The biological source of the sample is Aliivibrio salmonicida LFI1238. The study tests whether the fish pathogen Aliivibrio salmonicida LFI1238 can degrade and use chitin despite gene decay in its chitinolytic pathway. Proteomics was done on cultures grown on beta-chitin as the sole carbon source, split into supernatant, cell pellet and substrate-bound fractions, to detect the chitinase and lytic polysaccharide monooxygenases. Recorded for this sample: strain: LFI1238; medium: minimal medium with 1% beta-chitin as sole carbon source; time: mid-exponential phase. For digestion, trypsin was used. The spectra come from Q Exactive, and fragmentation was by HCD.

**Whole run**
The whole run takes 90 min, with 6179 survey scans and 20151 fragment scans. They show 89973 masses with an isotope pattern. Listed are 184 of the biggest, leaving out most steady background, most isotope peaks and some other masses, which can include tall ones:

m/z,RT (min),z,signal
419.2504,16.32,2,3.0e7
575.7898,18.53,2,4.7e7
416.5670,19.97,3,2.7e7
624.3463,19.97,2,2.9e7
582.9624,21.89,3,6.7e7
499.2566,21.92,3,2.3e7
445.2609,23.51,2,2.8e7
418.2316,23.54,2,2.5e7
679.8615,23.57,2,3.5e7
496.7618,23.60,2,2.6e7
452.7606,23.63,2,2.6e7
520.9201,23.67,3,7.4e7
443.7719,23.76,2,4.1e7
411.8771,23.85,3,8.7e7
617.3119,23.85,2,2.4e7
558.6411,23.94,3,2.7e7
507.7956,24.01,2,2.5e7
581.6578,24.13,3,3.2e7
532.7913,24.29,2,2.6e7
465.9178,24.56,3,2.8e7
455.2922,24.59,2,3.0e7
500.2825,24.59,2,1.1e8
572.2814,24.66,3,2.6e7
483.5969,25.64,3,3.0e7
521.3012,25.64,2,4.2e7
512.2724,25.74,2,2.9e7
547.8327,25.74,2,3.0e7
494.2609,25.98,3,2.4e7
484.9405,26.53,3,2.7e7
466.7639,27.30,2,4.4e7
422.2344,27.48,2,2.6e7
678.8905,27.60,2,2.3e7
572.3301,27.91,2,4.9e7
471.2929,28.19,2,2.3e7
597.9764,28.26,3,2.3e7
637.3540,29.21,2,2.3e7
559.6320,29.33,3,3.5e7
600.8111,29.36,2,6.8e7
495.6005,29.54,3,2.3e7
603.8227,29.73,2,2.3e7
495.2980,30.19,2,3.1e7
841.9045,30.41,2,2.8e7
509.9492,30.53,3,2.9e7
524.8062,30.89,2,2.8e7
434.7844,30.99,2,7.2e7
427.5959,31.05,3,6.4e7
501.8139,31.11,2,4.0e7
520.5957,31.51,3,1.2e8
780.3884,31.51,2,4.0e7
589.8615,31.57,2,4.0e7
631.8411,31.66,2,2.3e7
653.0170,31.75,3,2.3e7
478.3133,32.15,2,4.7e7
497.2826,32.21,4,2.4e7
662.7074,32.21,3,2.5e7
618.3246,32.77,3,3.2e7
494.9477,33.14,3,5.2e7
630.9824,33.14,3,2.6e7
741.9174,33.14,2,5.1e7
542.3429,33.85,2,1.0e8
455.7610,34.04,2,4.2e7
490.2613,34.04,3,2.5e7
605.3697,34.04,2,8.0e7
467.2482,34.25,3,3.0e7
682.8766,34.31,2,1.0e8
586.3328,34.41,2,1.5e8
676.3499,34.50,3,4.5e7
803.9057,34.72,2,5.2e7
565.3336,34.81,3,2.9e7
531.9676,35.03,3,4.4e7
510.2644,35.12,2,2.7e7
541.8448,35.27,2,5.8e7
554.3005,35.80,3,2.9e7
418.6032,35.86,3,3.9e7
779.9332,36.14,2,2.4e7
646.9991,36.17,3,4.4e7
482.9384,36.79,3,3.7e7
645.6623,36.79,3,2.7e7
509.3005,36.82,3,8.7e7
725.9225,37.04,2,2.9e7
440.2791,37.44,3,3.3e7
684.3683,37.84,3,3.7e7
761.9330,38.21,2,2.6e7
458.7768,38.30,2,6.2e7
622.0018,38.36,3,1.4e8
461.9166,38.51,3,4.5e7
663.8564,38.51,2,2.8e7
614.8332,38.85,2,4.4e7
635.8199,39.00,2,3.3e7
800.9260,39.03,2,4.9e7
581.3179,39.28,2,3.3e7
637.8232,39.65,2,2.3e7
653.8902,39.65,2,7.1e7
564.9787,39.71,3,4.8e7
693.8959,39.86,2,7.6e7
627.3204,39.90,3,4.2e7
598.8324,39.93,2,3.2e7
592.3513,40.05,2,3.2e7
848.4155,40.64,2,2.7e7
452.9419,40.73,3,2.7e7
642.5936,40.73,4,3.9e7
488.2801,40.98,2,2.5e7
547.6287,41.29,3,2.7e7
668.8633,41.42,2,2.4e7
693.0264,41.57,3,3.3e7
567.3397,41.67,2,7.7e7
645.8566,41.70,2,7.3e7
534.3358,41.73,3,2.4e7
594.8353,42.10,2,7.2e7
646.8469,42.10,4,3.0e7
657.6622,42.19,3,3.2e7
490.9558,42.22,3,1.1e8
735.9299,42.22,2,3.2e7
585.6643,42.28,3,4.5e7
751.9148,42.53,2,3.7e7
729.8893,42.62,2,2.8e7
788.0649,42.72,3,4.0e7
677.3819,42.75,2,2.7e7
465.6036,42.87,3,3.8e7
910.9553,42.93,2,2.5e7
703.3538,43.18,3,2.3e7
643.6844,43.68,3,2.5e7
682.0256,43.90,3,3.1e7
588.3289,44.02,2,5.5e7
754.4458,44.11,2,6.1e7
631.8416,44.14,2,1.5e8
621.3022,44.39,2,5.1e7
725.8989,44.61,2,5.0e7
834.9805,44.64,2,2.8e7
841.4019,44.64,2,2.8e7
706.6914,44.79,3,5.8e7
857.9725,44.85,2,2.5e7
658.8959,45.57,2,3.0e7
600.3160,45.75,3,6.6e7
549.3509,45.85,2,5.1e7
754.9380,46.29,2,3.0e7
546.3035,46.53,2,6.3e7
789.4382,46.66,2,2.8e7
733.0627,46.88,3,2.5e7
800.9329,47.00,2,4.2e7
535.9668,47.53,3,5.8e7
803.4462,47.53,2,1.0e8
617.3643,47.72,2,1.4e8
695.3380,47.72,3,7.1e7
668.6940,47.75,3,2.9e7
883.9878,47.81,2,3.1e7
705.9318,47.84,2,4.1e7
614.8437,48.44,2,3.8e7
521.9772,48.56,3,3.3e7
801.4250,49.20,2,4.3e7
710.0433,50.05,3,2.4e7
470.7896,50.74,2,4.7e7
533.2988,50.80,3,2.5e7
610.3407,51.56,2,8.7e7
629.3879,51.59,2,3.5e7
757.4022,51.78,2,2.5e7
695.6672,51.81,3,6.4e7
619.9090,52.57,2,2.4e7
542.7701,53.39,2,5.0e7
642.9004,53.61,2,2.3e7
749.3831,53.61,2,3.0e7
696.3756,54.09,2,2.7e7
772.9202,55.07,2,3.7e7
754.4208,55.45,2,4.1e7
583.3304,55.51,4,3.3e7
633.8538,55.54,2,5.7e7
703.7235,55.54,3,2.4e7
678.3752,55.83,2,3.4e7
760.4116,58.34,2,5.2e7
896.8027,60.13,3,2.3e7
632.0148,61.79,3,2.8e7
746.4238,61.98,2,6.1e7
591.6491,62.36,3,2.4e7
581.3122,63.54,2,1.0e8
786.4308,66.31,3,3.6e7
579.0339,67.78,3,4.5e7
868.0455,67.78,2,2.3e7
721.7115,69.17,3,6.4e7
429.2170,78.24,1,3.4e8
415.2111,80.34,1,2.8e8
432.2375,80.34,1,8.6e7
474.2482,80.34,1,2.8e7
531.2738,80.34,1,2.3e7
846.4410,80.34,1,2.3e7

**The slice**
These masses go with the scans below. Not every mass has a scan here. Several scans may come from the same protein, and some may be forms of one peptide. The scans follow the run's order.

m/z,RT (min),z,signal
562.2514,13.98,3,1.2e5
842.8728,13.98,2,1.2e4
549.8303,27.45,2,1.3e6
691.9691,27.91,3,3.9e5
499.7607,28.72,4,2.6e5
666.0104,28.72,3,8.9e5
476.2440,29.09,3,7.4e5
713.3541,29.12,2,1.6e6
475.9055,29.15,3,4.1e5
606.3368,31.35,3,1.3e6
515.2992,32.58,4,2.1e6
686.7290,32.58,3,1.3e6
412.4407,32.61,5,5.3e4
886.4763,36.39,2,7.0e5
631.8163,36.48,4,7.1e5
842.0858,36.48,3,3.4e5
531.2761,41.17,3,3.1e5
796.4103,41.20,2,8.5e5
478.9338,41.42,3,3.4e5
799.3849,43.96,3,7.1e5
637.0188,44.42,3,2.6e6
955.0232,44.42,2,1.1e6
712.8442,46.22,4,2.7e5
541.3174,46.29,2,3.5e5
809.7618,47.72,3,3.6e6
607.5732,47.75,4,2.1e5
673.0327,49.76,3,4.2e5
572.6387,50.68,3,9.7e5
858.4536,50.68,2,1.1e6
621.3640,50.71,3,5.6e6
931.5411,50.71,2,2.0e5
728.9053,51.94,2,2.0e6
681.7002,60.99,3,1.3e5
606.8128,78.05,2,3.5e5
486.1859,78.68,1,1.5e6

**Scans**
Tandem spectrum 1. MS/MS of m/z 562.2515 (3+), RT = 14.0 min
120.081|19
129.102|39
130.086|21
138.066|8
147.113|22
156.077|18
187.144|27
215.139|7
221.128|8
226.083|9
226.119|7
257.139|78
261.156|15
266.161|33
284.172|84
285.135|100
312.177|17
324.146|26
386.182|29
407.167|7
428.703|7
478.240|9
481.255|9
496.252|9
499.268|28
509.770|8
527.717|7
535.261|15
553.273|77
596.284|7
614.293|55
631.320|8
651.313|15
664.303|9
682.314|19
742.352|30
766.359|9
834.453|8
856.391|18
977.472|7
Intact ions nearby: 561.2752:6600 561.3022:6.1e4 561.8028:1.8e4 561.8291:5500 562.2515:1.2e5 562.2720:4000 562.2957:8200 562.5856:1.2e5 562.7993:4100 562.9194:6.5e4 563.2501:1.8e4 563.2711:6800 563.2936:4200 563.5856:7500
Peak identities: 147.113 [y1 +K]; 284.172 [y2 +H]; 496.252 [y4 +PD]; 553.273 [y5 +G]; 682.314 [y6 +E]; 285.135 [b2 +HF]; 386.182 [b3 +T]; 499.268 [b4 +L]; 614.293 [b5 +D]; 742.352 [b6 +Q]; 856.391 [b7 +N]; 428.703 [b7++]; 129.102 [y1-H2O]; 130.086 [y1-NH3]; 266.161 [y2-H2O]; 478.240 [y4-H2O]; 535.261 [y5-H2O]; 664.303 [y6-H2O]; 527.717 [y9-NH3++]; 481.255 [b4-H2O]; 596.284 [b5-H2O]; 257.139 [a2]; 187.144 [int(TL-CO)]; 215.139 [int(TL)]; 407.167 [int(GPDH)]; 120.081 [Imm-F]
Peptide matches:
1) HFTLDQNM(+15.99)EGPDHK	99%

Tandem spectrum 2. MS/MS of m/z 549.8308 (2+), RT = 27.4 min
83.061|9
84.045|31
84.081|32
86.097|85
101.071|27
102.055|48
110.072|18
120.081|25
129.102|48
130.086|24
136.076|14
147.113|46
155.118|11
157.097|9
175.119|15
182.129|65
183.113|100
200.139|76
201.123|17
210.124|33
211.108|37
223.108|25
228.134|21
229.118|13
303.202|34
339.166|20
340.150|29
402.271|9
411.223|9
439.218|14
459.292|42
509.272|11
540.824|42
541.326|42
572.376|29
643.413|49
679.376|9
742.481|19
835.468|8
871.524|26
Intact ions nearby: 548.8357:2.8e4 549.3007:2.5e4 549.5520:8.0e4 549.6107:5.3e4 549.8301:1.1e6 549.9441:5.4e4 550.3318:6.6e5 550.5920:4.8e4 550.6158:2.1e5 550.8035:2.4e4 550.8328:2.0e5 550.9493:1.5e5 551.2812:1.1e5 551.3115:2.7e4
Peak identities: 147.113 [y1 +K]; 303.202 [y3 +GV]; 402.271 [y4 +V]; 459.292 [y5 +G]; 572.376 [y6 +L]; 643.413 [y7 +A]; 742.481 [y8 +V]; 871.524 [y9 +E]; 228.134 [b2 +QV]; 129.102 [y1-H2O]; 130.086 [y1-NH3]; 210.124 [b2-H2O]; 211.108 [b2-NH3]; 339.166 [b3-H2O]; 340.150 [b3-NH3]; 439.218 [b4-NH3]; 509.272 [b5-H2O]; 679.376 [b7-H2O]; 835.468 [b9-H2O]; 101.071 [a1]; 200.139 [a2]; 540.824 [prec-H2O++]; 157.097 [int(GV)]; 201.123 [int(VE-CO)]; 229.118 [int(VE)]; 84.045 [Imm-E-H2O]; 84.081 [Imm-K-NH3]; 86.097 [Imm-L/I]; 102.055 [Imm-E]; 541.326 [prec-H2O++ isotope]
Peptide matches:
1) QVEVALGVGVK	99%

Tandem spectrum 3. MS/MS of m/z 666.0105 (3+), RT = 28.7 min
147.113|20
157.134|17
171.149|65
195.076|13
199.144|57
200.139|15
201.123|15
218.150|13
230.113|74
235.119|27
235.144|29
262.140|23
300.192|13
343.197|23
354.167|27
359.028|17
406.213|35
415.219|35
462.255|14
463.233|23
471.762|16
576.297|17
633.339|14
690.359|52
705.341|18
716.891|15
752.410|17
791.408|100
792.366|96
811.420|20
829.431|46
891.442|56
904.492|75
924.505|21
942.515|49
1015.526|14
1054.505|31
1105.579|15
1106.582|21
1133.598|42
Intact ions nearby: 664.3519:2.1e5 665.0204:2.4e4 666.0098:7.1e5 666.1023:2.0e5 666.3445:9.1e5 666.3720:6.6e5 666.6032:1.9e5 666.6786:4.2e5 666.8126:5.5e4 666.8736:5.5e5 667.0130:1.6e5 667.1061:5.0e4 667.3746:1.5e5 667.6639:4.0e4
Peak identities: 147.113 [y1 +K]; 262.140 [y2 +D]; 462.255 [y4 +SL]; 576.297 [y5 +N]; 705.341 [y6 +E]; 792.366 [y7 +S]; 891.442 [y8 +V]; 1054.505 [y9 +Y]; 235.119 [b2 +HP]; 829.431 [b8]; 415.219 [b8++]; 942.515 [b9 +L]; 471.762 [b9++]; 1105.579 [b10 +Y]; 354.167 [b3-H2O]; 811.420 [b8-H2O]; 406.213 [b8-H2O++]; 924.505 [b9-H2O]; 201.123 [int(LS)]; 1106.582 [b10 isotope]
Peptide matches:
1) HPHLSLSGLYVSENSLDK	99%

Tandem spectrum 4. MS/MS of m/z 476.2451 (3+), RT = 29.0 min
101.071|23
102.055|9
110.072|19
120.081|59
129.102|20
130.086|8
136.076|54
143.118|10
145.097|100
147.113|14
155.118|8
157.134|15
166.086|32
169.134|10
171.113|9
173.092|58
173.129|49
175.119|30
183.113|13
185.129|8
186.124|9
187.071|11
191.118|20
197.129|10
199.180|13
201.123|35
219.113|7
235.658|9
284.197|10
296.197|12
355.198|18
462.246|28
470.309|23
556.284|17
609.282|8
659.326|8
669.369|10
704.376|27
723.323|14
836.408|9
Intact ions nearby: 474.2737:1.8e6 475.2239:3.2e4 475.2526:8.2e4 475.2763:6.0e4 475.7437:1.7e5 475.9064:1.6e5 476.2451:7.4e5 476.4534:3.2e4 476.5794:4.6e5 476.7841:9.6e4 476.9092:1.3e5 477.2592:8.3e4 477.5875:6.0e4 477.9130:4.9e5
Peak identities: -
Peptide matches: unidentified

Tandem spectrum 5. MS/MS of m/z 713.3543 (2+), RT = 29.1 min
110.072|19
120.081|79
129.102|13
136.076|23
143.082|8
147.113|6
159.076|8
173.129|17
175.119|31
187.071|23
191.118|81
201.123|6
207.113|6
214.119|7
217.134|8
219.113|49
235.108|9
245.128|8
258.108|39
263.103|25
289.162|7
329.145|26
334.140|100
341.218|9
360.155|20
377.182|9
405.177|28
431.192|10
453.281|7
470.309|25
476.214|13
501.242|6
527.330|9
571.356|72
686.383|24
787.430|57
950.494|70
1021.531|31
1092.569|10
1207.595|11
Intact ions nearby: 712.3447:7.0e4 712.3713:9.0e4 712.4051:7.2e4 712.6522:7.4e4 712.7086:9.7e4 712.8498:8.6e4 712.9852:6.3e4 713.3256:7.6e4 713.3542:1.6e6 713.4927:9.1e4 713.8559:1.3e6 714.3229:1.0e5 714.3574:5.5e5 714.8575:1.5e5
Peak identities: 175.119 [y1 +R]; 470.309 [y4 +PVV]; 571.356 [y5 +T]; 686.383 [y6 +D]; 787.430 [y7 +T]; 950.494 [y8 +Y]; 1021.531 [y9 +A]; 1092.569 [y10 +A]; 1207.595 [y11 +D]; 219.113 [b2 +AF]; 334.140 [b3 +D]; 405.177 [b4 +A]; 476.214 [b5 +A]; 453.281 [y4-NH3]; 191.118 [a2]; 377.182 [a4]; 143.082 [int(AA)]; 159.076 [int(DA-CO)]; 187.071 [int(DA)]; 207.113 [int(AY-CO)]; 235.108 [int(AY)]; 258.108 [int(DAA)]; 263.103 [int(FD)]; 120.081 [Imm-F]; 136.076 [Imm-Y]
Peptide matches:
1) AFDAAYTDTPVVR	99%

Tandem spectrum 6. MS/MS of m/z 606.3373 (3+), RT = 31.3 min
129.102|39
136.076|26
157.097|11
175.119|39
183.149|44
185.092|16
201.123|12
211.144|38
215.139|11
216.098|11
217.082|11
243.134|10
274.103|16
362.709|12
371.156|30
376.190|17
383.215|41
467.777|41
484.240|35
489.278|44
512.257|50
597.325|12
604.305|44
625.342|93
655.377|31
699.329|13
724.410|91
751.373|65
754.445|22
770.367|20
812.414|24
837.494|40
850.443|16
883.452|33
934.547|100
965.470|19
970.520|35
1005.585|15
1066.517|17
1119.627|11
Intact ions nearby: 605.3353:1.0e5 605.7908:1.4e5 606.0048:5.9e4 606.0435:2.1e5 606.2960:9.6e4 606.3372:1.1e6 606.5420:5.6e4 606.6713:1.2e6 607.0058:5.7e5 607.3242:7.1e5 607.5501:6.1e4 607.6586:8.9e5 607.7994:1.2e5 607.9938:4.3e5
Peak identities: 175.119 [y1 +R]; 383.215 [y3 +HA]; 512.257 [y4 +E]; 625.342 [y5 +L]; 724.410 [y6 +V]; 362.709 [y6++]; 837.494 [y7 +L]; 934.547 [y8 +P]; 467.777 [y8++]; 1005.585 [y9 +A]; 1119.627 [y10 +N]; 211.144 [b2 +IP]; 484.240 [b5 +SGE]; 597.325 [b6 +I]; 812.414 [b8 +TN]; 883.452 [b9 +A]; 183.149 [a2]; 157.097 [int(PS-CO)]; 185.092 [int(PS)]; 215.139 [int(IT)]; 216.098 [int(TN)]; 243.134 [int(EI)]; 274.103 [int(SGE)]; 371.156 [int(PSGE)]
Peptide matches:
1) IPSGEITNAPLVLEHAR	98%

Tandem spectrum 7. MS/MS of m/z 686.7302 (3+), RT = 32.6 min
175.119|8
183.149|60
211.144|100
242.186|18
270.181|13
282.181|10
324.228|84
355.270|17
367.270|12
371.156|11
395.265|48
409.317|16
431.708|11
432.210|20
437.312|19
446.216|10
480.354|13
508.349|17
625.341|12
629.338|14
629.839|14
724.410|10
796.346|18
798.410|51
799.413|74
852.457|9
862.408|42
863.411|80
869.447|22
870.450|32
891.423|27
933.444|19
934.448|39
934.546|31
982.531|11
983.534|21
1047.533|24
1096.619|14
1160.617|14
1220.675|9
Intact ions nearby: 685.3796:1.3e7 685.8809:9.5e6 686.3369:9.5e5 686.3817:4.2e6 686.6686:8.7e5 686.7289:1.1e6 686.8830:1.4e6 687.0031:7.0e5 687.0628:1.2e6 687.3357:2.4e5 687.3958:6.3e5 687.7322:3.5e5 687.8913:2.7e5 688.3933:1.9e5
Relative to scan 6, this peptide measures about 241.18 Da heavier. Recurring here: that scan's y1, y5, y6 and y8.
Peak identities: 175.119 [y1 +R]; 625.341 [y5]; 724.410 [y6 +V]; 934.546 [y8 +PL]; 1220.675 [y11 +TNA]; 852.457 [y16++]; 242.186 [b2 +LK]; 355.270 [b3 +I]; 270.181 [b5++ +PS]
Peptide matches:
1) LKIPSGEITNAPLVLEHAR	90%
Likely also present: LPLLAPM(+15.99)SEVAGR/2 at m/z 685.38, with 211.144 [b2]; 324.228 [b3]; 437.312 [b4]; 508.349 [b5]; 862.408 [y8]; 933.444 [y9]

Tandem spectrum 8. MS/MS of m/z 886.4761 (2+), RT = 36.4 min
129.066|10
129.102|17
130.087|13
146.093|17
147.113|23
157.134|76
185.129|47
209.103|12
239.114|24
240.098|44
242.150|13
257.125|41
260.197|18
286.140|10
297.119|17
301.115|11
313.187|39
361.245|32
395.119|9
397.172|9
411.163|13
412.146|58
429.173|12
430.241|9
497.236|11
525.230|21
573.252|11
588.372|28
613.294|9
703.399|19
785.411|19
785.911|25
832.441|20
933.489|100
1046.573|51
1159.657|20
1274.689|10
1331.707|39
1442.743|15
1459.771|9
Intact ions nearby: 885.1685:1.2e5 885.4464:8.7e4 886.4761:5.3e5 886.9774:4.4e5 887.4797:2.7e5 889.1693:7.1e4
Peak identities: 147.113 [y1 +K]; 260.197 [y2 +I]; 361.245 [y3 +T]; 588.372 [y5 +NL]; 703.399 [y6 +D]; 832.441 [y7 +E]; 933.489 [y8 +T]; 1046.573 [y9 +I]; 1159.657 [y10 +L]; 1274.689 [y11 +D]; 1331.707 [y12 +G]; 1459.771 [y13 +Q]; 185.129 [b2 +AI]; 313.187 [b3 +Q]; 613.294 [b6 +QGD]; 129.102 [y1-H2O]; 130.087 [y1-NH3]; 1442.743 [y13-NH3]; 785.411 [y14-H2O++]; 157.134 [a2]; 242.150 [int(IQ)]; 257.125 [int(QQ)]; 286.140 [int(GDL)]; 301.115 [int(QGD)]; 429.173 [int(QQGD)]; 785.911 [y14-H2O++ isotope]
Peptide matches:
1) AIQQGDLITEDNLTIK	99%

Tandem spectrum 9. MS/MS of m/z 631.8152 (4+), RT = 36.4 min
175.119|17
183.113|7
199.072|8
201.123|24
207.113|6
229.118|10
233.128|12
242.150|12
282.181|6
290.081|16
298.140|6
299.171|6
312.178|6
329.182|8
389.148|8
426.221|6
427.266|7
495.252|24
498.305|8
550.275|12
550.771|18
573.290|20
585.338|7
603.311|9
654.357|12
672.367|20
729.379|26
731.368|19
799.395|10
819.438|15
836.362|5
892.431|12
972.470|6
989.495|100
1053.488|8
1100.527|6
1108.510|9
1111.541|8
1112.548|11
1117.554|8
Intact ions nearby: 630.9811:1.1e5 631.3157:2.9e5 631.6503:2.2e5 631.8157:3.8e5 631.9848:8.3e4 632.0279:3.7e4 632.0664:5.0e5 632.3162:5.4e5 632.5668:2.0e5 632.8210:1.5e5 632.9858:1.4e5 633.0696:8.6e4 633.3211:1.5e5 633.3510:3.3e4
Peak identities: 175.119 [y1 +R]; 312.178 [y2 +H]; 426.221 [y3 +N]; 573.290 [y4 +F]; 729.379 [y6 +GV]; 989.495 [y8 +PY]; 495.252 [y8++]; 1117.554 [y9 +Q]; 799.395 [y21+++]; 427.266 [b4]; 498.305 [b5 +A]; 585.338 [b6 +S]; 672.367 [b7 +S]; 819.438 [b8 +F]; 1108.510 [b10 +C(+57.02)E]; 972.470 [y8-NH3]; 1100.527 [y9-NH3]; 550.771 [y9-NH3++]; 183.113 [b2-NH3]; 654.357 [b7-H2O]; 201.123 [int(SL)]; 229.118 [int(EV)]; 242.150 [int(LQ)]; 290.081 [int(C(+57.02)E)]; 299.171 [int(ANL)]; 329.182 [int(SLQ)]; 389.148 [int(C(+57.02)EV)]
Peptide matches:
1) KANLASSFC(+57.02)EVSLQPYGVFNHR	99%

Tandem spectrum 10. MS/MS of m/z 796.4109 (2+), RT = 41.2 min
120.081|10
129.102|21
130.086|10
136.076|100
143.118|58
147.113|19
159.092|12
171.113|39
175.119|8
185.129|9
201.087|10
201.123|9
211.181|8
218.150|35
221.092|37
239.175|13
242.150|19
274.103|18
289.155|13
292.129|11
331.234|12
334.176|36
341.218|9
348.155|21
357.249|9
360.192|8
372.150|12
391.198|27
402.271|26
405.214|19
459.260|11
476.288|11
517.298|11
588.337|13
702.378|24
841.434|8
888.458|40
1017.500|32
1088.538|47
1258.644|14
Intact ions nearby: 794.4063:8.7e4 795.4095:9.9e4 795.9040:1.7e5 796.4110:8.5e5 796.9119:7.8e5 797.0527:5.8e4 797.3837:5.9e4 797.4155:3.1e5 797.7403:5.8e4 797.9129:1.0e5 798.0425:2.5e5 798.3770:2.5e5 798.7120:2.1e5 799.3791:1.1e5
Peak identities: 147.113 [y1 +K]; 218.150 [y2 +A]; 331.234 [y3 +I]; 402.271 [y4 +A]; 517.298 [y5 +D]; 588.337 [y6 +A]; 702.378 [y7 +N]; 888.458 [y8 +W]; 1017.500 [y9 +E]; 1088.538 [y10 +A]; 1258.644 [y12 +GL]; 171.113 [b2 +AV]; 334.176 [b3 +Y]; 391.198 [b4 +G]; 129.102 [y1-H2O]; 130.086 [y1-NH3]; 201.123 [y2-NH3]; 143.118 [a2]; 185.129 [int(LA)]; 201.087 [int(AE)]; 221.092 [int(YG)]; 242.150 [int(GLA)]; 372.150 [int(NADA)]; 405.214 [int(YGLA)]; 136.076 [Imm-Y]; 159.092 [Imm-W]
Peptide matches:
1) AVYGLAEWNADAIAK	99%

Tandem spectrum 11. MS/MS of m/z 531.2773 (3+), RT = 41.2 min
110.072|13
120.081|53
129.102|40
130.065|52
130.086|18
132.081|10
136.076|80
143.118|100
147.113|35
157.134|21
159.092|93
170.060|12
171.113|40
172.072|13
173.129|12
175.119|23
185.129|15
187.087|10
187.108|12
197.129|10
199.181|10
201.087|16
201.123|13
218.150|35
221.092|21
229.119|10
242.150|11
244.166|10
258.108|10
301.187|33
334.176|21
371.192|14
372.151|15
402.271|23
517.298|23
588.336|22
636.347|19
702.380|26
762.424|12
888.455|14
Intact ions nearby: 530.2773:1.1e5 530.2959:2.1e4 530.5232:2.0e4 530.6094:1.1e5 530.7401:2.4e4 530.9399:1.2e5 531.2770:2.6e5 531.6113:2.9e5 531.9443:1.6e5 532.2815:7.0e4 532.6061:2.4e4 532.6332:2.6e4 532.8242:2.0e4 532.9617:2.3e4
Same neutral mass as scan 10, in a different charge state and at about the same time. Shared peaks include scan 10's b3, y1, y2, y4, y5, y6, y7 and y8.
Peak identities: 147.113 [y1 +K]; 218.150 [y2 +A]; 402.271 [y4 +AI]; 517.298 [y5 +D]; 588.336 [y6 +A]; 702.380 [y7 +N]; 888.455 [y8 +W]; 171.113 [b2 +AV]; 334.176 [b3 +Y]; 129.102 [y1-H2O]; 130.086 [y1-NH3]; 201.123 [y2-NH3]; 143.118 [a2]; 157.134 [int(LA-CO)]; 185.129 [int(LA)]; 201.087 [int(AE)]; 221.092 [int(YG)]; 242.150 [int(GLA)]; 258.108 [int(ADA)]; 371.192 [int(GLAE)]; 372.151 [int(NADA)]; 136.076 [Imm-Y]; 159.092 [Imm-W]
Peptide matches:
1) AVYGLAEWNADAIAK	99%

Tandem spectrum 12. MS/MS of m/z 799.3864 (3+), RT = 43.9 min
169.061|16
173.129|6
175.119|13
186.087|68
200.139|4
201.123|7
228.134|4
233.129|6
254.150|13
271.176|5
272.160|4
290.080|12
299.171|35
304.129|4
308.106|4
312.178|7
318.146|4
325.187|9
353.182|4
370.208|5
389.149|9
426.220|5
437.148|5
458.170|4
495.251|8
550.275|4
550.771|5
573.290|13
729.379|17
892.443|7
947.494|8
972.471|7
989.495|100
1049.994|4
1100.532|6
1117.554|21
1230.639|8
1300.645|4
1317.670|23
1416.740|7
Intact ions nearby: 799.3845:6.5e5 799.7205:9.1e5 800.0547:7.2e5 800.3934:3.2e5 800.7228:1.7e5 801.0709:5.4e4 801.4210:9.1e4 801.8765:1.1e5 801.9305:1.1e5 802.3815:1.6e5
Against scan 9, the neutral mass is about 128.09 Da lighter. The peaks in common include that scan's y1, y2, y3, y4, y6, y8, y8++ and y9. Shifted by that mass: that scan's b4 to 299.171 (b3 here), b5 to 370.208 (b4 here).
Peak identities: 175.119 [y1 +R]; 312.178 [y2 +H]; 426.220 [y3 +N]; 573.290 [y4 +F]; 729.379 [y6 +GV]; 892.443 [y7 +Y]; 989.495 [y8 +P]; 495.251 [y8++]; 1117.554 [y9 +Q]; 1230.639 [y10 +L]; 1317.670 [y11 +S]; 1416.740 [y12 +V]; 186.087 [b2 +AN]; 299.171 [b3 +L]; 370.208 [b4 +A]; 972.471 [y8-NH3]; 1100.532 [y9-NH3]; 550.771 [y9-NH3++]; 1300.645 [y11-NH3]; 169.061 [b2-NH3]; 353.182 [b4-NH3]; 271.176 [a3]; 173.129 [int(SL-CO)]; 200.139 [int(NL-CO)]; 201.123 [int(SL)]; 228.134 [int(NL)]; 254.150 [int(LAS-H2O)]; 272.160 [int(LAS)]; 290.080 [int(C(+57.02)E)]; 308.106 [int(FC(+57.02))]; 318.146 [int(PYG)]; 389.149 [int(C(+57.02)EV)]; 437.148 [int(FC(+57.02)E)]
Peptide matches:
1) ANLASSFC(+57.02)EVSLQPYGVFNHR	99%

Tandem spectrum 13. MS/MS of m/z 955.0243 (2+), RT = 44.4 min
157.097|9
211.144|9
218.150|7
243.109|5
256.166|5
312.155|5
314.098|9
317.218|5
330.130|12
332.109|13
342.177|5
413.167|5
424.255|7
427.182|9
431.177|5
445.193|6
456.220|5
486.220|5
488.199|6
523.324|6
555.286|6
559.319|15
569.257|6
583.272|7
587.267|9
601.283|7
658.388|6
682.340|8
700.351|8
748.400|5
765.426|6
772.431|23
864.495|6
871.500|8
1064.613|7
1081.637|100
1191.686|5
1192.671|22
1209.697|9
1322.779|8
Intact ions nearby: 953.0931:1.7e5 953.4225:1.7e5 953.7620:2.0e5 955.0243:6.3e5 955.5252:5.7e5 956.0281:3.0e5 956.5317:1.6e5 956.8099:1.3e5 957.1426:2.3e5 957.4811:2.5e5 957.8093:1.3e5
Peak identities: 218.150 [y2 +AK]; 317.218 [y3 +V]; 559.319 [y5 +NQ]; 658.388 [y6 +V]; 772.431 [y7 +N]; 871.500 [y8 +V]; 1081.637 [y10 +PL]; 1209.697 [y11 +Q]; 1322.779 [y12 +L]; 157.097 [b2 +GV]; 256.166 [b3 +V]; 486.220 [b5 +DD]; 587.267 [b6 +T]; 700.351 [b7 +L]; 1064.613 [y10-NH3]; 1192.671 [y11-NH3]; 569.257 [b6-H2O]; 682.340 [b7-H2O]; 211.144 [int(PL)]; 243.109 [int(NQ)]; 314.098 [int(DDT-H2O)]; 330.130 [int(VDD)]; 332.109 [int(DDT)]; 342.177 [int(VNQ)]; 424.255 [int(PLVN)]; 431.177 [int(VDDT)]; 445.193 [int(DDTL)]; 456.220 [int(NVNQ)]; 523.324 [int(PLVNV)]
Peptide matches:
1) GVVDDTLQPLVNVNQVAK	99%

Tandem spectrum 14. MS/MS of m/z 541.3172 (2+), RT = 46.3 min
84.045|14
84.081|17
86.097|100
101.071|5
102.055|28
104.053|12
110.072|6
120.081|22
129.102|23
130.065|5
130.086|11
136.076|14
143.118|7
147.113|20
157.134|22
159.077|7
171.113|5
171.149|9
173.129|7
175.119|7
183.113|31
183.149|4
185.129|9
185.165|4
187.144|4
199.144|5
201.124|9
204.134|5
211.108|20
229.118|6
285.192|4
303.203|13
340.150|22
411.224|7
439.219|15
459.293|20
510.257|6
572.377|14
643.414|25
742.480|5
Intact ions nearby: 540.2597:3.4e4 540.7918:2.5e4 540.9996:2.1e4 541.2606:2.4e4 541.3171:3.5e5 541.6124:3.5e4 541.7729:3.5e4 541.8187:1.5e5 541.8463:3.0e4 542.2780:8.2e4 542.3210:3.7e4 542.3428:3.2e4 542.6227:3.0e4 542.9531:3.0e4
Against scan 2, this peptide measures about 17.03 Da lighter. Shared peaks include scan 2's y1, y3, y5, y6, y7 and y8. Shifted by that mass: scan 2's b2 to 211.108.
Peak identities: 147.113 [y1 +K]; 303.203 [y3 +GV]; 459.293 [y5 +GV]; 572.377 [y6 +L]; 643.414 [y7 +A]; 742.480 [y8 +V]; 211.108 [b2 +(-17.03)-QV]; 340.150 [b3 +E]; 439.219 [b4 +V]; 510.257 [b5 +A]; 129.102 [y1-H2O]; 130.086 [y1-NH3]; 285.192 [y3-H2O]; 84.045 [a1]; 183.113 [a2]; 411.224 [a4]; 143.118 [int(VA-CO)]; 157.134 [int(AL-CO)]; 171.113 [int(VA)]; 185.129 [int(AL)]; 201.124 [int(VE-CO)]; 229.118 [int(VE)]; 84.081 [Imm-K-NH3]; 86.097 [Imm-L/I]; 101.071 [Imm-Q]; 102.055 [Imm-E]
Peptide matches:
1) (-17.03)-QVEVALGVGVK	99%

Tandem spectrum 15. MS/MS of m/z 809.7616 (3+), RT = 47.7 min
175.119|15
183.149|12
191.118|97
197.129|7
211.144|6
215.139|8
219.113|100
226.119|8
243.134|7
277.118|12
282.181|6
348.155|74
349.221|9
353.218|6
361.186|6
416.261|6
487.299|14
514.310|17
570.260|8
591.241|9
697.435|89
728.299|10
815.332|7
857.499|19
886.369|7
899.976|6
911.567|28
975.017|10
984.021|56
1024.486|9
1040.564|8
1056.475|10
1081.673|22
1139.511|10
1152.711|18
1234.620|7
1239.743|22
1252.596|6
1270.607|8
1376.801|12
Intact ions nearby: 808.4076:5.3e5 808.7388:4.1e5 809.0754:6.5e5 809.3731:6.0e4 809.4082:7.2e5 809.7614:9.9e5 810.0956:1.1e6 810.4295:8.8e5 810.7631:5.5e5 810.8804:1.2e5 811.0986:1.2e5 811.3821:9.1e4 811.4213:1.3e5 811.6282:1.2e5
Peak identities: 175.119 [y1 +R]; 416.261 [y4 +AVA]; 487.299 [y5 +A]; 697.435 [y7 +PI]; 349.221 [y7++]; 911.567 [y9 +TI]; 1081.673 [y11 +GI]; 1152.711 [y12 +A]; 1239.743 [y13 +S]; 1376.801 [y14 +H]; 899.976 [y18++]; 984.021 [y20++ +PA]; 1040.564 [y21++ +L]; 219.113 [b2 +AF]; 348.155 [b3 +E]; 975.017 [y20-H2O++]; 191.118 [a2]; 183.149 [int(LP-CO)]; 197.129 [int(IT-H2O)]; 211.144 [int(LP)]; 215.139 [int(IT)]; 226.119 [int(PAG)]; 243.134 [int(EL)]; 277.118 [int(FE)]; 282.181 [int(LPA)]; 353.218 [int(PIAA)]; 591.241 [int(PAGYSD)]
Peptide matches:
1) AFELPAGYSDHSAGITIPIAAVAR	99%

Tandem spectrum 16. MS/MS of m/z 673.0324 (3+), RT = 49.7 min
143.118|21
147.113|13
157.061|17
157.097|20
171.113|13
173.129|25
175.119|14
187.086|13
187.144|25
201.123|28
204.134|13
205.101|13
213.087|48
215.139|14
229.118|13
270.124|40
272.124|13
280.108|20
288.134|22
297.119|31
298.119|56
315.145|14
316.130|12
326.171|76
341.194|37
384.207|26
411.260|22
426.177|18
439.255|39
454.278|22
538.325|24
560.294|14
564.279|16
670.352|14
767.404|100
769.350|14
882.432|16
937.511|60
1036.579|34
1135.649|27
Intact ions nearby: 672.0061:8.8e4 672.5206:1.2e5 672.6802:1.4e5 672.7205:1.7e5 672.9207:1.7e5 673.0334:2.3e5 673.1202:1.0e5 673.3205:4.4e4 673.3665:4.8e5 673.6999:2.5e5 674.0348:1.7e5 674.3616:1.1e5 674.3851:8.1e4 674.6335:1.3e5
Peak identities: 147.113 [y1 +K]; 204.134 [y2 +G]; 341.194 [y3 +H]; 454.278 [y4 +L]; 670.352 [y6 +TD]; 767.404 [y7 +P]; 384.207 [y7++]; 937.511 [y9 +GL]; 1036.579 [y10 +V]; 1135.649 [y11 +V]; 316.130 [b2 +EW]; 769.350 [b6]; 882.432 [b7 +I]; 298.119 [b2-H2O]; 426.177 [b3-H2O]; 288.134 [a2]; 143.118 [int(GL-CO)]; 157.097 [int(VG)]; 171.113 [int(GL)]; 201.123 [int(DL-CO)]; 213.087 [int(PD)]; 229.118 [int(DL)]; 315.145 [int(WQ)]; 326.171 [int(PDL)]; 439.255 [int(PDLI)]; 538.325 [int(PDLIV)]; 564.279 [int(PTDLH)]
Peptide matches:
1) EWQPDLIVVGLPTDLHGK	99%

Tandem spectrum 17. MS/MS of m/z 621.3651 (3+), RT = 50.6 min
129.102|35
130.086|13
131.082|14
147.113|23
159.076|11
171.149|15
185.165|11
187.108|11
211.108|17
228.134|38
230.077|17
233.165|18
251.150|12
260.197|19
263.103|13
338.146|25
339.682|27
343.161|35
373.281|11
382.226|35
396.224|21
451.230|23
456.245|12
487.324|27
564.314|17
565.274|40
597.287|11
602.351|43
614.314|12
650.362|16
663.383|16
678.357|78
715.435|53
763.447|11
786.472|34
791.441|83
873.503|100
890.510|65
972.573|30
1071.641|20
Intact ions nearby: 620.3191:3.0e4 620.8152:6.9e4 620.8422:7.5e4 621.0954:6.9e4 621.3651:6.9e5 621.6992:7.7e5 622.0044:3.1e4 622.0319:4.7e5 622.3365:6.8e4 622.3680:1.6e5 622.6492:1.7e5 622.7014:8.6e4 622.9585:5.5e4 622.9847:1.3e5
Peak identities: 147.113 [y1 +K]; 260.197 [y2 +L]; 373.281 [y3 +L]; 487.324 [y4 +N]; 602.351 [y5 +D]; 715.435 [y6 +I]; 786.472 [y7 +A]; 873.503 [y8 +S]; 972.573 [y9 +V]; 1071.641 [y10 +V]; 228.134 [b2 +VQ]; 565.274 [b5 +AEH]; 678.357 [b6 +L]; 339.682 [b6++]; 791.441 [b7 +I]; 396.224 [b7++]; 890.510 [b8 +V]; 129.102 [y1-H2O]; 130.086 [y1-NH3]; 211.108 [b2-NH3]; 650.362 [a6]; 763.447 [a7]; 131.082 [int(SA-CO)]; 159.076 [int(SA)]; 187.108 [int(VS)]; 230.077 [int(DN)]; 251.150 [int(HL)]; 338.146 [int(AEH)]; 343.161 [int(IDN)]; 451.230 [int(AEHL)]; 456.245 [int(IDNL)]
Peptide matches:
1) VQAEHLIVVSAIDNLLK	99%

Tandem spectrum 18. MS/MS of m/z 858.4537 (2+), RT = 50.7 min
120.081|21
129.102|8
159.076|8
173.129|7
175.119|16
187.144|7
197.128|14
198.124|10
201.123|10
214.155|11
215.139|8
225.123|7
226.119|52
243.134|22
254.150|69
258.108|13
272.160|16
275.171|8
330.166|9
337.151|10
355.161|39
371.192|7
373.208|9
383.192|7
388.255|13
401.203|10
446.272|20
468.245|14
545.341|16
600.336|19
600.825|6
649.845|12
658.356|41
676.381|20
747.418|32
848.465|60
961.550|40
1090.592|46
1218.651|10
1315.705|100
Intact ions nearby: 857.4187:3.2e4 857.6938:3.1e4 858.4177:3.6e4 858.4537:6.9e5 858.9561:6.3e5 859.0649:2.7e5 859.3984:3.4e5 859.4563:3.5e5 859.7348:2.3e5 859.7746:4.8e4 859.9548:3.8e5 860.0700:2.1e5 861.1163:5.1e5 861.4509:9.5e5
Peak identities: 175.119 [y1 +R]; 446.272 [y4 +SAI]; 545.341 [y5 +V]; 676.381 [y6 +M]; 747.418 [y7 +A]; 848.465 [y8 +T]; 961.550 [y9 +L]; 1090.592 [y10 +E]; 1218.651 [y11 +Q]; 1315.705 [y12 +P]; 658.356 [y12++]; 159.076 [b2 +AS]; 272.160 [b3 +L]; 401.203 [b4 +E]; 600.825 [y11-H2O++]; 649.845 [y12-NH3++]; 254.150 [b3-H2O]; 383.192 [b4-H2O]; 373.208 [a4]; 173.129 [int(SL-CO)]; 187.144 [int(LT-CO)]; 197.128 [int(LT-H2O)]; 198.124 [int(PQ-CO)]; 201.123 [int(SL)]; 215.139 [int(LT)]; 225.123 [int(LE-H2O)]; 226.119 [int(PQ)]; 243.134 [int(LE)]; 258.108 [int(QE)]; 330.166 [int(SLE)]; 337.151 [int(EPQ-H2O)]; 355.161 [int(EPQ)]; 371.192 [int(QEL)]; 468.245 [int(LEPQ)]
Peptide matches:
1) ASLEPQELTAMVSAIR	99%

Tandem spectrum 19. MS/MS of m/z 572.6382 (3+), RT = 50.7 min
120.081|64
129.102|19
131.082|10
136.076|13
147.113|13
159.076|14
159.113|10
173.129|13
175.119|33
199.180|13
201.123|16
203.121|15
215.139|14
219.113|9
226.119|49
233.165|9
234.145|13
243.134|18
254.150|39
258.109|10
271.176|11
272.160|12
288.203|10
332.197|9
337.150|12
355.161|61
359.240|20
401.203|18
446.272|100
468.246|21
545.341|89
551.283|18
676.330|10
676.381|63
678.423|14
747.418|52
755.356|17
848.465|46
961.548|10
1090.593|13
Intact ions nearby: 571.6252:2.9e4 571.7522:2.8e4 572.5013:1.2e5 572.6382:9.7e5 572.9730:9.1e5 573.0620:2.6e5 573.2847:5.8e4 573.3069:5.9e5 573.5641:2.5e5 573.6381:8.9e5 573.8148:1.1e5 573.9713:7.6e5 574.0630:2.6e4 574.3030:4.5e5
Same neutral mass as scan 18, at another charge and at about the same time. The peaks in common include scan 18's y1, y4, y5, y6, y7, y8, y9 and y10.
Peak identities: 175.119 [y1 +R]; 288.203 [y2 +I]; 359.240 [y3 +A]; 446.272 [y4 +S]; 545.341 [y5 +V]; 676.381 [y6 +M]; 747.418 [y7 +A]; 848.465 [y8 +T]; 961.548 [y9 +L]; 1090.593 [y10 +E]; 159.076 [b2 +AS]; 272.160 [b3 +L]; 401.203 [b4 +E]; 755.356 [b7 +PQE]; 271.176 [y2-NH3]; 254.150 [b3-H2O]; 131.082 [a2]; 173.129 [int(SL-CO)]; 201.123 [int(SL)]; 215.139 [int(LT)]; 226.119 [int(PQ)]; 243.134 [int(LE)]; 258.109 [int(QE)]; 337.150 [int(EPQ-H2O)]; 355.161 [int(EPQ)]; 468.246 [int(LEPQ)]
Peptide matches:
1) ASLEPQELTAMVSAIR	99%

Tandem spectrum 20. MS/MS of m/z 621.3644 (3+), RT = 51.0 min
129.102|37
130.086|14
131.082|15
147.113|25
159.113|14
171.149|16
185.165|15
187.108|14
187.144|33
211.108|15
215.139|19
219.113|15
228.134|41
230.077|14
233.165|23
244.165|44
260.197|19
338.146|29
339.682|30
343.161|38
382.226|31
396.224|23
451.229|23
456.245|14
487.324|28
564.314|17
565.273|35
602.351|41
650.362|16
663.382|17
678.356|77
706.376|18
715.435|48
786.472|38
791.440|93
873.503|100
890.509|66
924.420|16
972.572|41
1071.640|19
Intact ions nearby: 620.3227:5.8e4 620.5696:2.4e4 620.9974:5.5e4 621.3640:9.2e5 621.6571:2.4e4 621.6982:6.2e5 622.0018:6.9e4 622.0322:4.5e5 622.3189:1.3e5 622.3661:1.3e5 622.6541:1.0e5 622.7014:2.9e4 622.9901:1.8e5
Same precursor as scan 17 and at about the same time. Shared peaks include that scan's y2, y4, y5, y6, y7, y8, y9 and y10.
Peak identities: 147.113 [y1 +K]; 260.197 [y2 +L]; 187.144 [y3++ +L]; 487.324 [y4 +N]; 244.165 [y4++]; 602.351 [y5 +D]; 715.435 [y6 +I]; 786.472 [y7 +A]; 873.503 [y8 +S]; 972.572 [y9 +V]; 1071.640 [y10 +V]; 228.134 [b2 +VQ]; 565.273 [b5 +AEH]; 678.356 [b6 +L]; 339.682 [b6++]; 791.440 [b7 +I]; 396.224 [b7++]; 890.509 [b8 +V]; 129.102 [y1-H2O]; 130.086 [y1-NH3]; 211.108 [b2-NH3]; 650.362 [a6]; 159.113 [int(VS-CO)]; 187.108 [int(VS)]; 230.077 [int(DN)]; 338.146 [int(AEH)]; 343.161 [int(IDN)]; 451.229 [int(AEHL)]; 456.245 [int(IDNL)]
Peptide matches:
1) VQAEHLIVVSAIDNLLK	99%

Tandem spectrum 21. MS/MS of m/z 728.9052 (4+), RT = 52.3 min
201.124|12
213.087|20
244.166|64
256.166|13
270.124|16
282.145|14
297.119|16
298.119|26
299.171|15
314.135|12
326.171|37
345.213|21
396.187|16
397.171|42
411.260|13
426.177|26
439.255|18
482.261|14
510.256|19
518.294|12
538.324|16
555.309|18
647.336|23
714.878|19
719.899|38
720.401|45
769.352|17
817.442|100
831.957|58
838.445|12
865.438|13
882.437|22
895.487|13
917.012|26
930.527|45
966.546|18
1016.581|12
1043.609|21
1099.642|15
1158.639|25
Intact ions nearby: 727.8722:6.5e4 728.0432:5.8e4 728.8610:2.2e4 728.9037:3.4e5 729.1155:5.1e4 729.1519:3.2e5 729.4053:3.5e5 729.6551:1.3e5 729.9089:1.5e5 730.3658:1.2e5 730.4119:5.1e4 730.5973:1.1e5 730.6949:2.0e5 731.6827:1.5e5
Against scan 16, the neutral mass is about 895.52 Da heavier. The peaks in common include that scan's b6 and b7. Shifted by that mass, divided by the ion's charge: that scan's y2 to 1099.642 (y10 here), y7++ to 831.957 (y15++ here).
Peak identities: 244.166 [y2 +PK]; 345.213 [y3 +T]; 1099.642 [y10]; 831.957 [y15++]; 917.012 [y17++ +GL]; 966.546 [y18++ +V]; 769.352 [b6]; 882.437 [b7 +I]; 298.119 [b2-H2O]; 426.177 [b3-H2O]; 256.166 [int(VVG)]; 314.135 [int(PTD)]; 326.171 [int(PDL)]; 411.260 [int(VITP)]; 439.255 [int(PDLI)]; 538.324 [int(PDLIV)]
Peptide matches:
1) EWQPDLIVVGLPTDLHGKELDVITPK	90%
Likely also present: QGLDLLGIETLER/2 at m/z 728.90, with 299.171 [b3]; 518.294 [y4]; 647.336 [y5]; 817.442 [y7]; 930.527 [y8]; 1043.609 [y9]; 1158.639 [y10]

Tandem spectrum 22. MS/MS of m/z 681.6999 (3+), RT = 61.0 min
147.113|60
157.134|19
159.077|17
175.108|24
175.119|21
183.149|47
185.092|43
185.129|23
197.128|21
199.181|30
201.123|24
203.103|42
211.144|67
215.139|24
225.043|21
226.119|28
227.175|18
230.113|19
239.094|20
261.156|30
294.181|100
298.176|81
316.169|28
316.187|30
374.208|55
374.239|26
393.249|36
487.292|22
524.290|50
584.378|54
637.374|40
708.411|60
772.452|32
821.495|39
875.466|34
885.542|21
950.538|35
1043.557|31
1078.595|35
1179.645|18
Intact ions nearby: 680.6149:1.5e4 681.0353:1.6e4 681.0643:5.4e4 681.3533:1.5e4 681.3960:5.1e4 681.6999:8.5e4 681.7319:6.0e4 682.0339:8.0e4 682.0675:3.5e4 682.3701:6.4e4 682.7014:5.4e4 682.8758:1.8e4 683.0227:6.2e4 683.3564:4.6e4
Peak identities: 147.113 [y1 +K]; 294.181 [y2 +F]; 393.249 [y3 +V]; 197.128 [y3++]; 524.290 [y4 +M]; 637.374 [y5 +L]; 708.411 [y6 +A]; 821.495 [y7 +L]; 950.538 [y8 +E]; 1078.595 [y10 +GA]; 1179.645 [y11 +T]; 203.103 [b2 +TT]; 316.187 [b3 +I]; 185.092 [b2-H2O]; 298.176 [b3-H2O]; 175.108 [a2]; 157.134 [int(LA-CO)]; 159.077 [int(AS)]; 185.129 [int(LA)]; 199.181 [int(II-CO)]; 215.139 [int(TI)]; 227.175 [int(II)]; 230.113 [int(TGA)]; 316.169 [int(ALM)]
Peptide matches:
1) TTIIGASGYTGAELALMVFK	99%

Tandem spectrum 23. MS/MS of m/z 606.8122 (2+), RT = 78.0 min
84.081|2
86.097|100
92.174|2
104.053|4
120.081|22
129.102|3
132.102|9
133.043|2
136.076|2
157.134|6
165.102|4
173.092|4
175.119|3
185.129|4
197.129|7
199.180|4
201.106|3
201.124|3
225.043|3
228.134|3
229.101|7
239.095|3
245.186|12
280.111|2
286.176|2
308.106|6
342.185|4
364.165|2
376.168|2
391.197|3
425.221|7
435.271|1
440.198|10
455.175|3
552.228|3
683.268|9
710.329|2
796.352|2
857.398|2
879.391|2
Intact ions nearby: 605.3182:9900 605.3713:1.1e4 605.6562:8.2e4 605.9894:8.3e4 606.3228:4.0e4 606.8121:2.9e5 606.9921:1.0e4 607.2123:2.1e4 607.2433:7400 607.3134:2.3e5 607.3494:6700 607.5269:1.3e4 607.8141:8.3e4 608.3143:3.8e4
Peak identities: 132.102 [y1 +I]; 245.186 [y2 +L]; 308.106 [b2 +FC(+57.02)]; 455.175 [b3 +F]; 552.228 [b4 +P]; 683.268 [b5 +M]; 796.352 [b6 +L]; 879.391 [b7-H2O]; 280.111 [a2]; 157.134 [int(AL-CO)]; 173.092 [int(TA)]; 185.129 [int(AL)]; 201.106 [int(PM-CO)]; 229.101 [int(PM)]; 286.176 [int(LTA)]; 342.185 [int(PML)]; 376.168 [int(FPM)]; 86.097 [Imm-L/I]; 104.053 [Imm-M]; 120.081 [Imm-F]; 133.043 [Imm-C(cam)]
Peptide matches:
1) FC(+57.02)FPMLTALI	99%
Likely also present: LNYILLDIFDC(+57.02)IFR/3 at m/z 605.66, with 175.119 [y1]; 228.134 [b2]; 391.197 [b3]; 435.271 [y3]; 710.329 [y5]; 857.398 [y6]

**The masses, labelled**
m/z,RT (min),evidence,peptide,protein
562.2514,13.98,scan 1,HFTLDQNM(+15.99)EGPDHK,N-acetylneuraminic acid synthase (B6EPC6)
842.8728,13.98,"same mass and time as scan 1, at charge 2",HFTLDQNM(+15.99)EGPDHK,N-acetylneuraminic acid synthase (B6EPC6)
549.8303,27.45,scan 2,QVEVALGVGVK,N-acetylneuraminic acid synthase (B6EPC6)
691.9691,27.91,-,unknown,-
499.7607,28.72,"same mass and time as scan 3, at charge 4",HPHLSLSGLYVSENSLDK,argC
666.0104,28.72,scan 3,HPHLSLSGLYVSENSLDK,argC
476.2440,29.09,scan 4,unknown,-
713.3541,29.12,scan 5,AFDAAYTDTPVVR,argC
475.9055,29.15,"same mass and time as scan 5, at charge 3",AFDAAYTDTPVVR,argC
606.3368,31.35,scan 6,IPSGEITNAPLVLEHAR,N-acetylneuraminic acid synthase (B6EPC6)
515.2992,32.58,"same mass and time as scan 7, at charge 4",LKIPSGEITNAPLVLEHAR,N-acetylneuraminic acid synthase (B6EPC6)
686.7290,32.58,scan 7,LKIPSGEITNAPLVLEHAR,N-acetylneuraminic acid synthase (B6EPC6)
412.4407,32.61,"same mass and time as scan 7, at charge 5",LKIPSGEITNAPLVLEHAR,N-acetylneuraminic acid synthase (B6EPC6)
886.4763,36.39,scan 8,AIQQGDLITEDNLTIK,N-acetylneuraminic acid synthase (B6EPC6)
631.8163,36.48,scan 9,KANLASSFC(+57.02)EVSLQPYGVFNHR,argC
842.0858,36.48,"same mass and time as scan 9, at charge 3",KANLASSFC(+57.02)EVSLQPYGVFNHR,argC
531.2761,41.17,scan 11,AVYGLAEWNADAIAK,argC
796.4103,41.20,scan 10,AVYGLAEWNADAIAK,argC
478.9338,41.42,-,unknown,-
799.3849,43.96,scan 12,ANLASSFC(+57.02)EVSLQPYGVFNHR,argC
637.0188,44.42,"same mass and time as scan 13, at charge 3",GVVDDTLQPLVNVNQVAK,argC
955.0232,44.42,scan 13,GVVDDTLQPLVNVNQVAK,argC
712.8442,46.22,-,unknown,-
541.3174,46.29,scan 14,(-17.03)-QVEVALGVGVK,N-acetylneuraminic acid synthase (B6EPC6)
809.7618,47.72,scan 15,AFELPAGYSDHSAGITIPIAAVAR,N-acetylneuraminic acid synthase (B6EPC6)
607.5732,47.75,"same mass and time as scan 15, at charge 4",AFELPAGYSDHSAGITIPIAAVAR,N-acetylneuraminic acid synthase (B6EPC6)
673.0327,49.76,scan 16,EWQPDLIVVGLPTDLHGK,VSAL_I0546
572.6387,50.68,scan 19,ASLEPQELTAMVSAIR,N-acetylneuraminic acid synthase (B6EPC6)
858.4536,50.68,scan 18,ASLEPQELTAMVSAIR,N-acetylneuraminic acid synthase (B6EPC6)
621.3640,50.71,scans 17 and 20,VQAEHLIVVSAIDNLLK,argC
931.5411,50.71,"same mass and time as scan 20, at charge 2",VQAEHLIVVSAIDNLLK,argC
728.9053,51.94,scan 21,EWQPDLIVVGLPTDLHGKELDVITPK,VSAL_I0546
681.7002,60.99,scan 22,TTIIGASGYTGAELALMVFK,argC
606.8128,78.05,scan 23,FC(+57.02)FPMLTALI,argC
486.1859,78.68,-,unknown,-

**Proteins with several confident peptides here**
- Scans 1, 2, 6, 7, 8, 14, 15, 18 and 19: 7 peptides of N-acetylneuraminic acid synthase (VSAL_I0169, B6EPC6). These scans cover residues 115-133, 218-241, 249-289 and 311-326 of its 357 residues.
- Scans 3, 5, 9, 10, 11, 12, 13, 17, 20, 22 and 23: 9 peptides of N-acetyl-gamma-glutamyl-phosphate reductase (argC, B6EMN6). These scans cover residues 4-41, 54-71, 131-145, 192-213, 259-271, 295-311 and 325-334 of its 334 residues.
- Scans 16 and 21: 2 peptides of Putative pre-16S rRNA nuclease (VSAL_I0546, B6EMV2). These scans cover residues 52-77 of its 141 residues.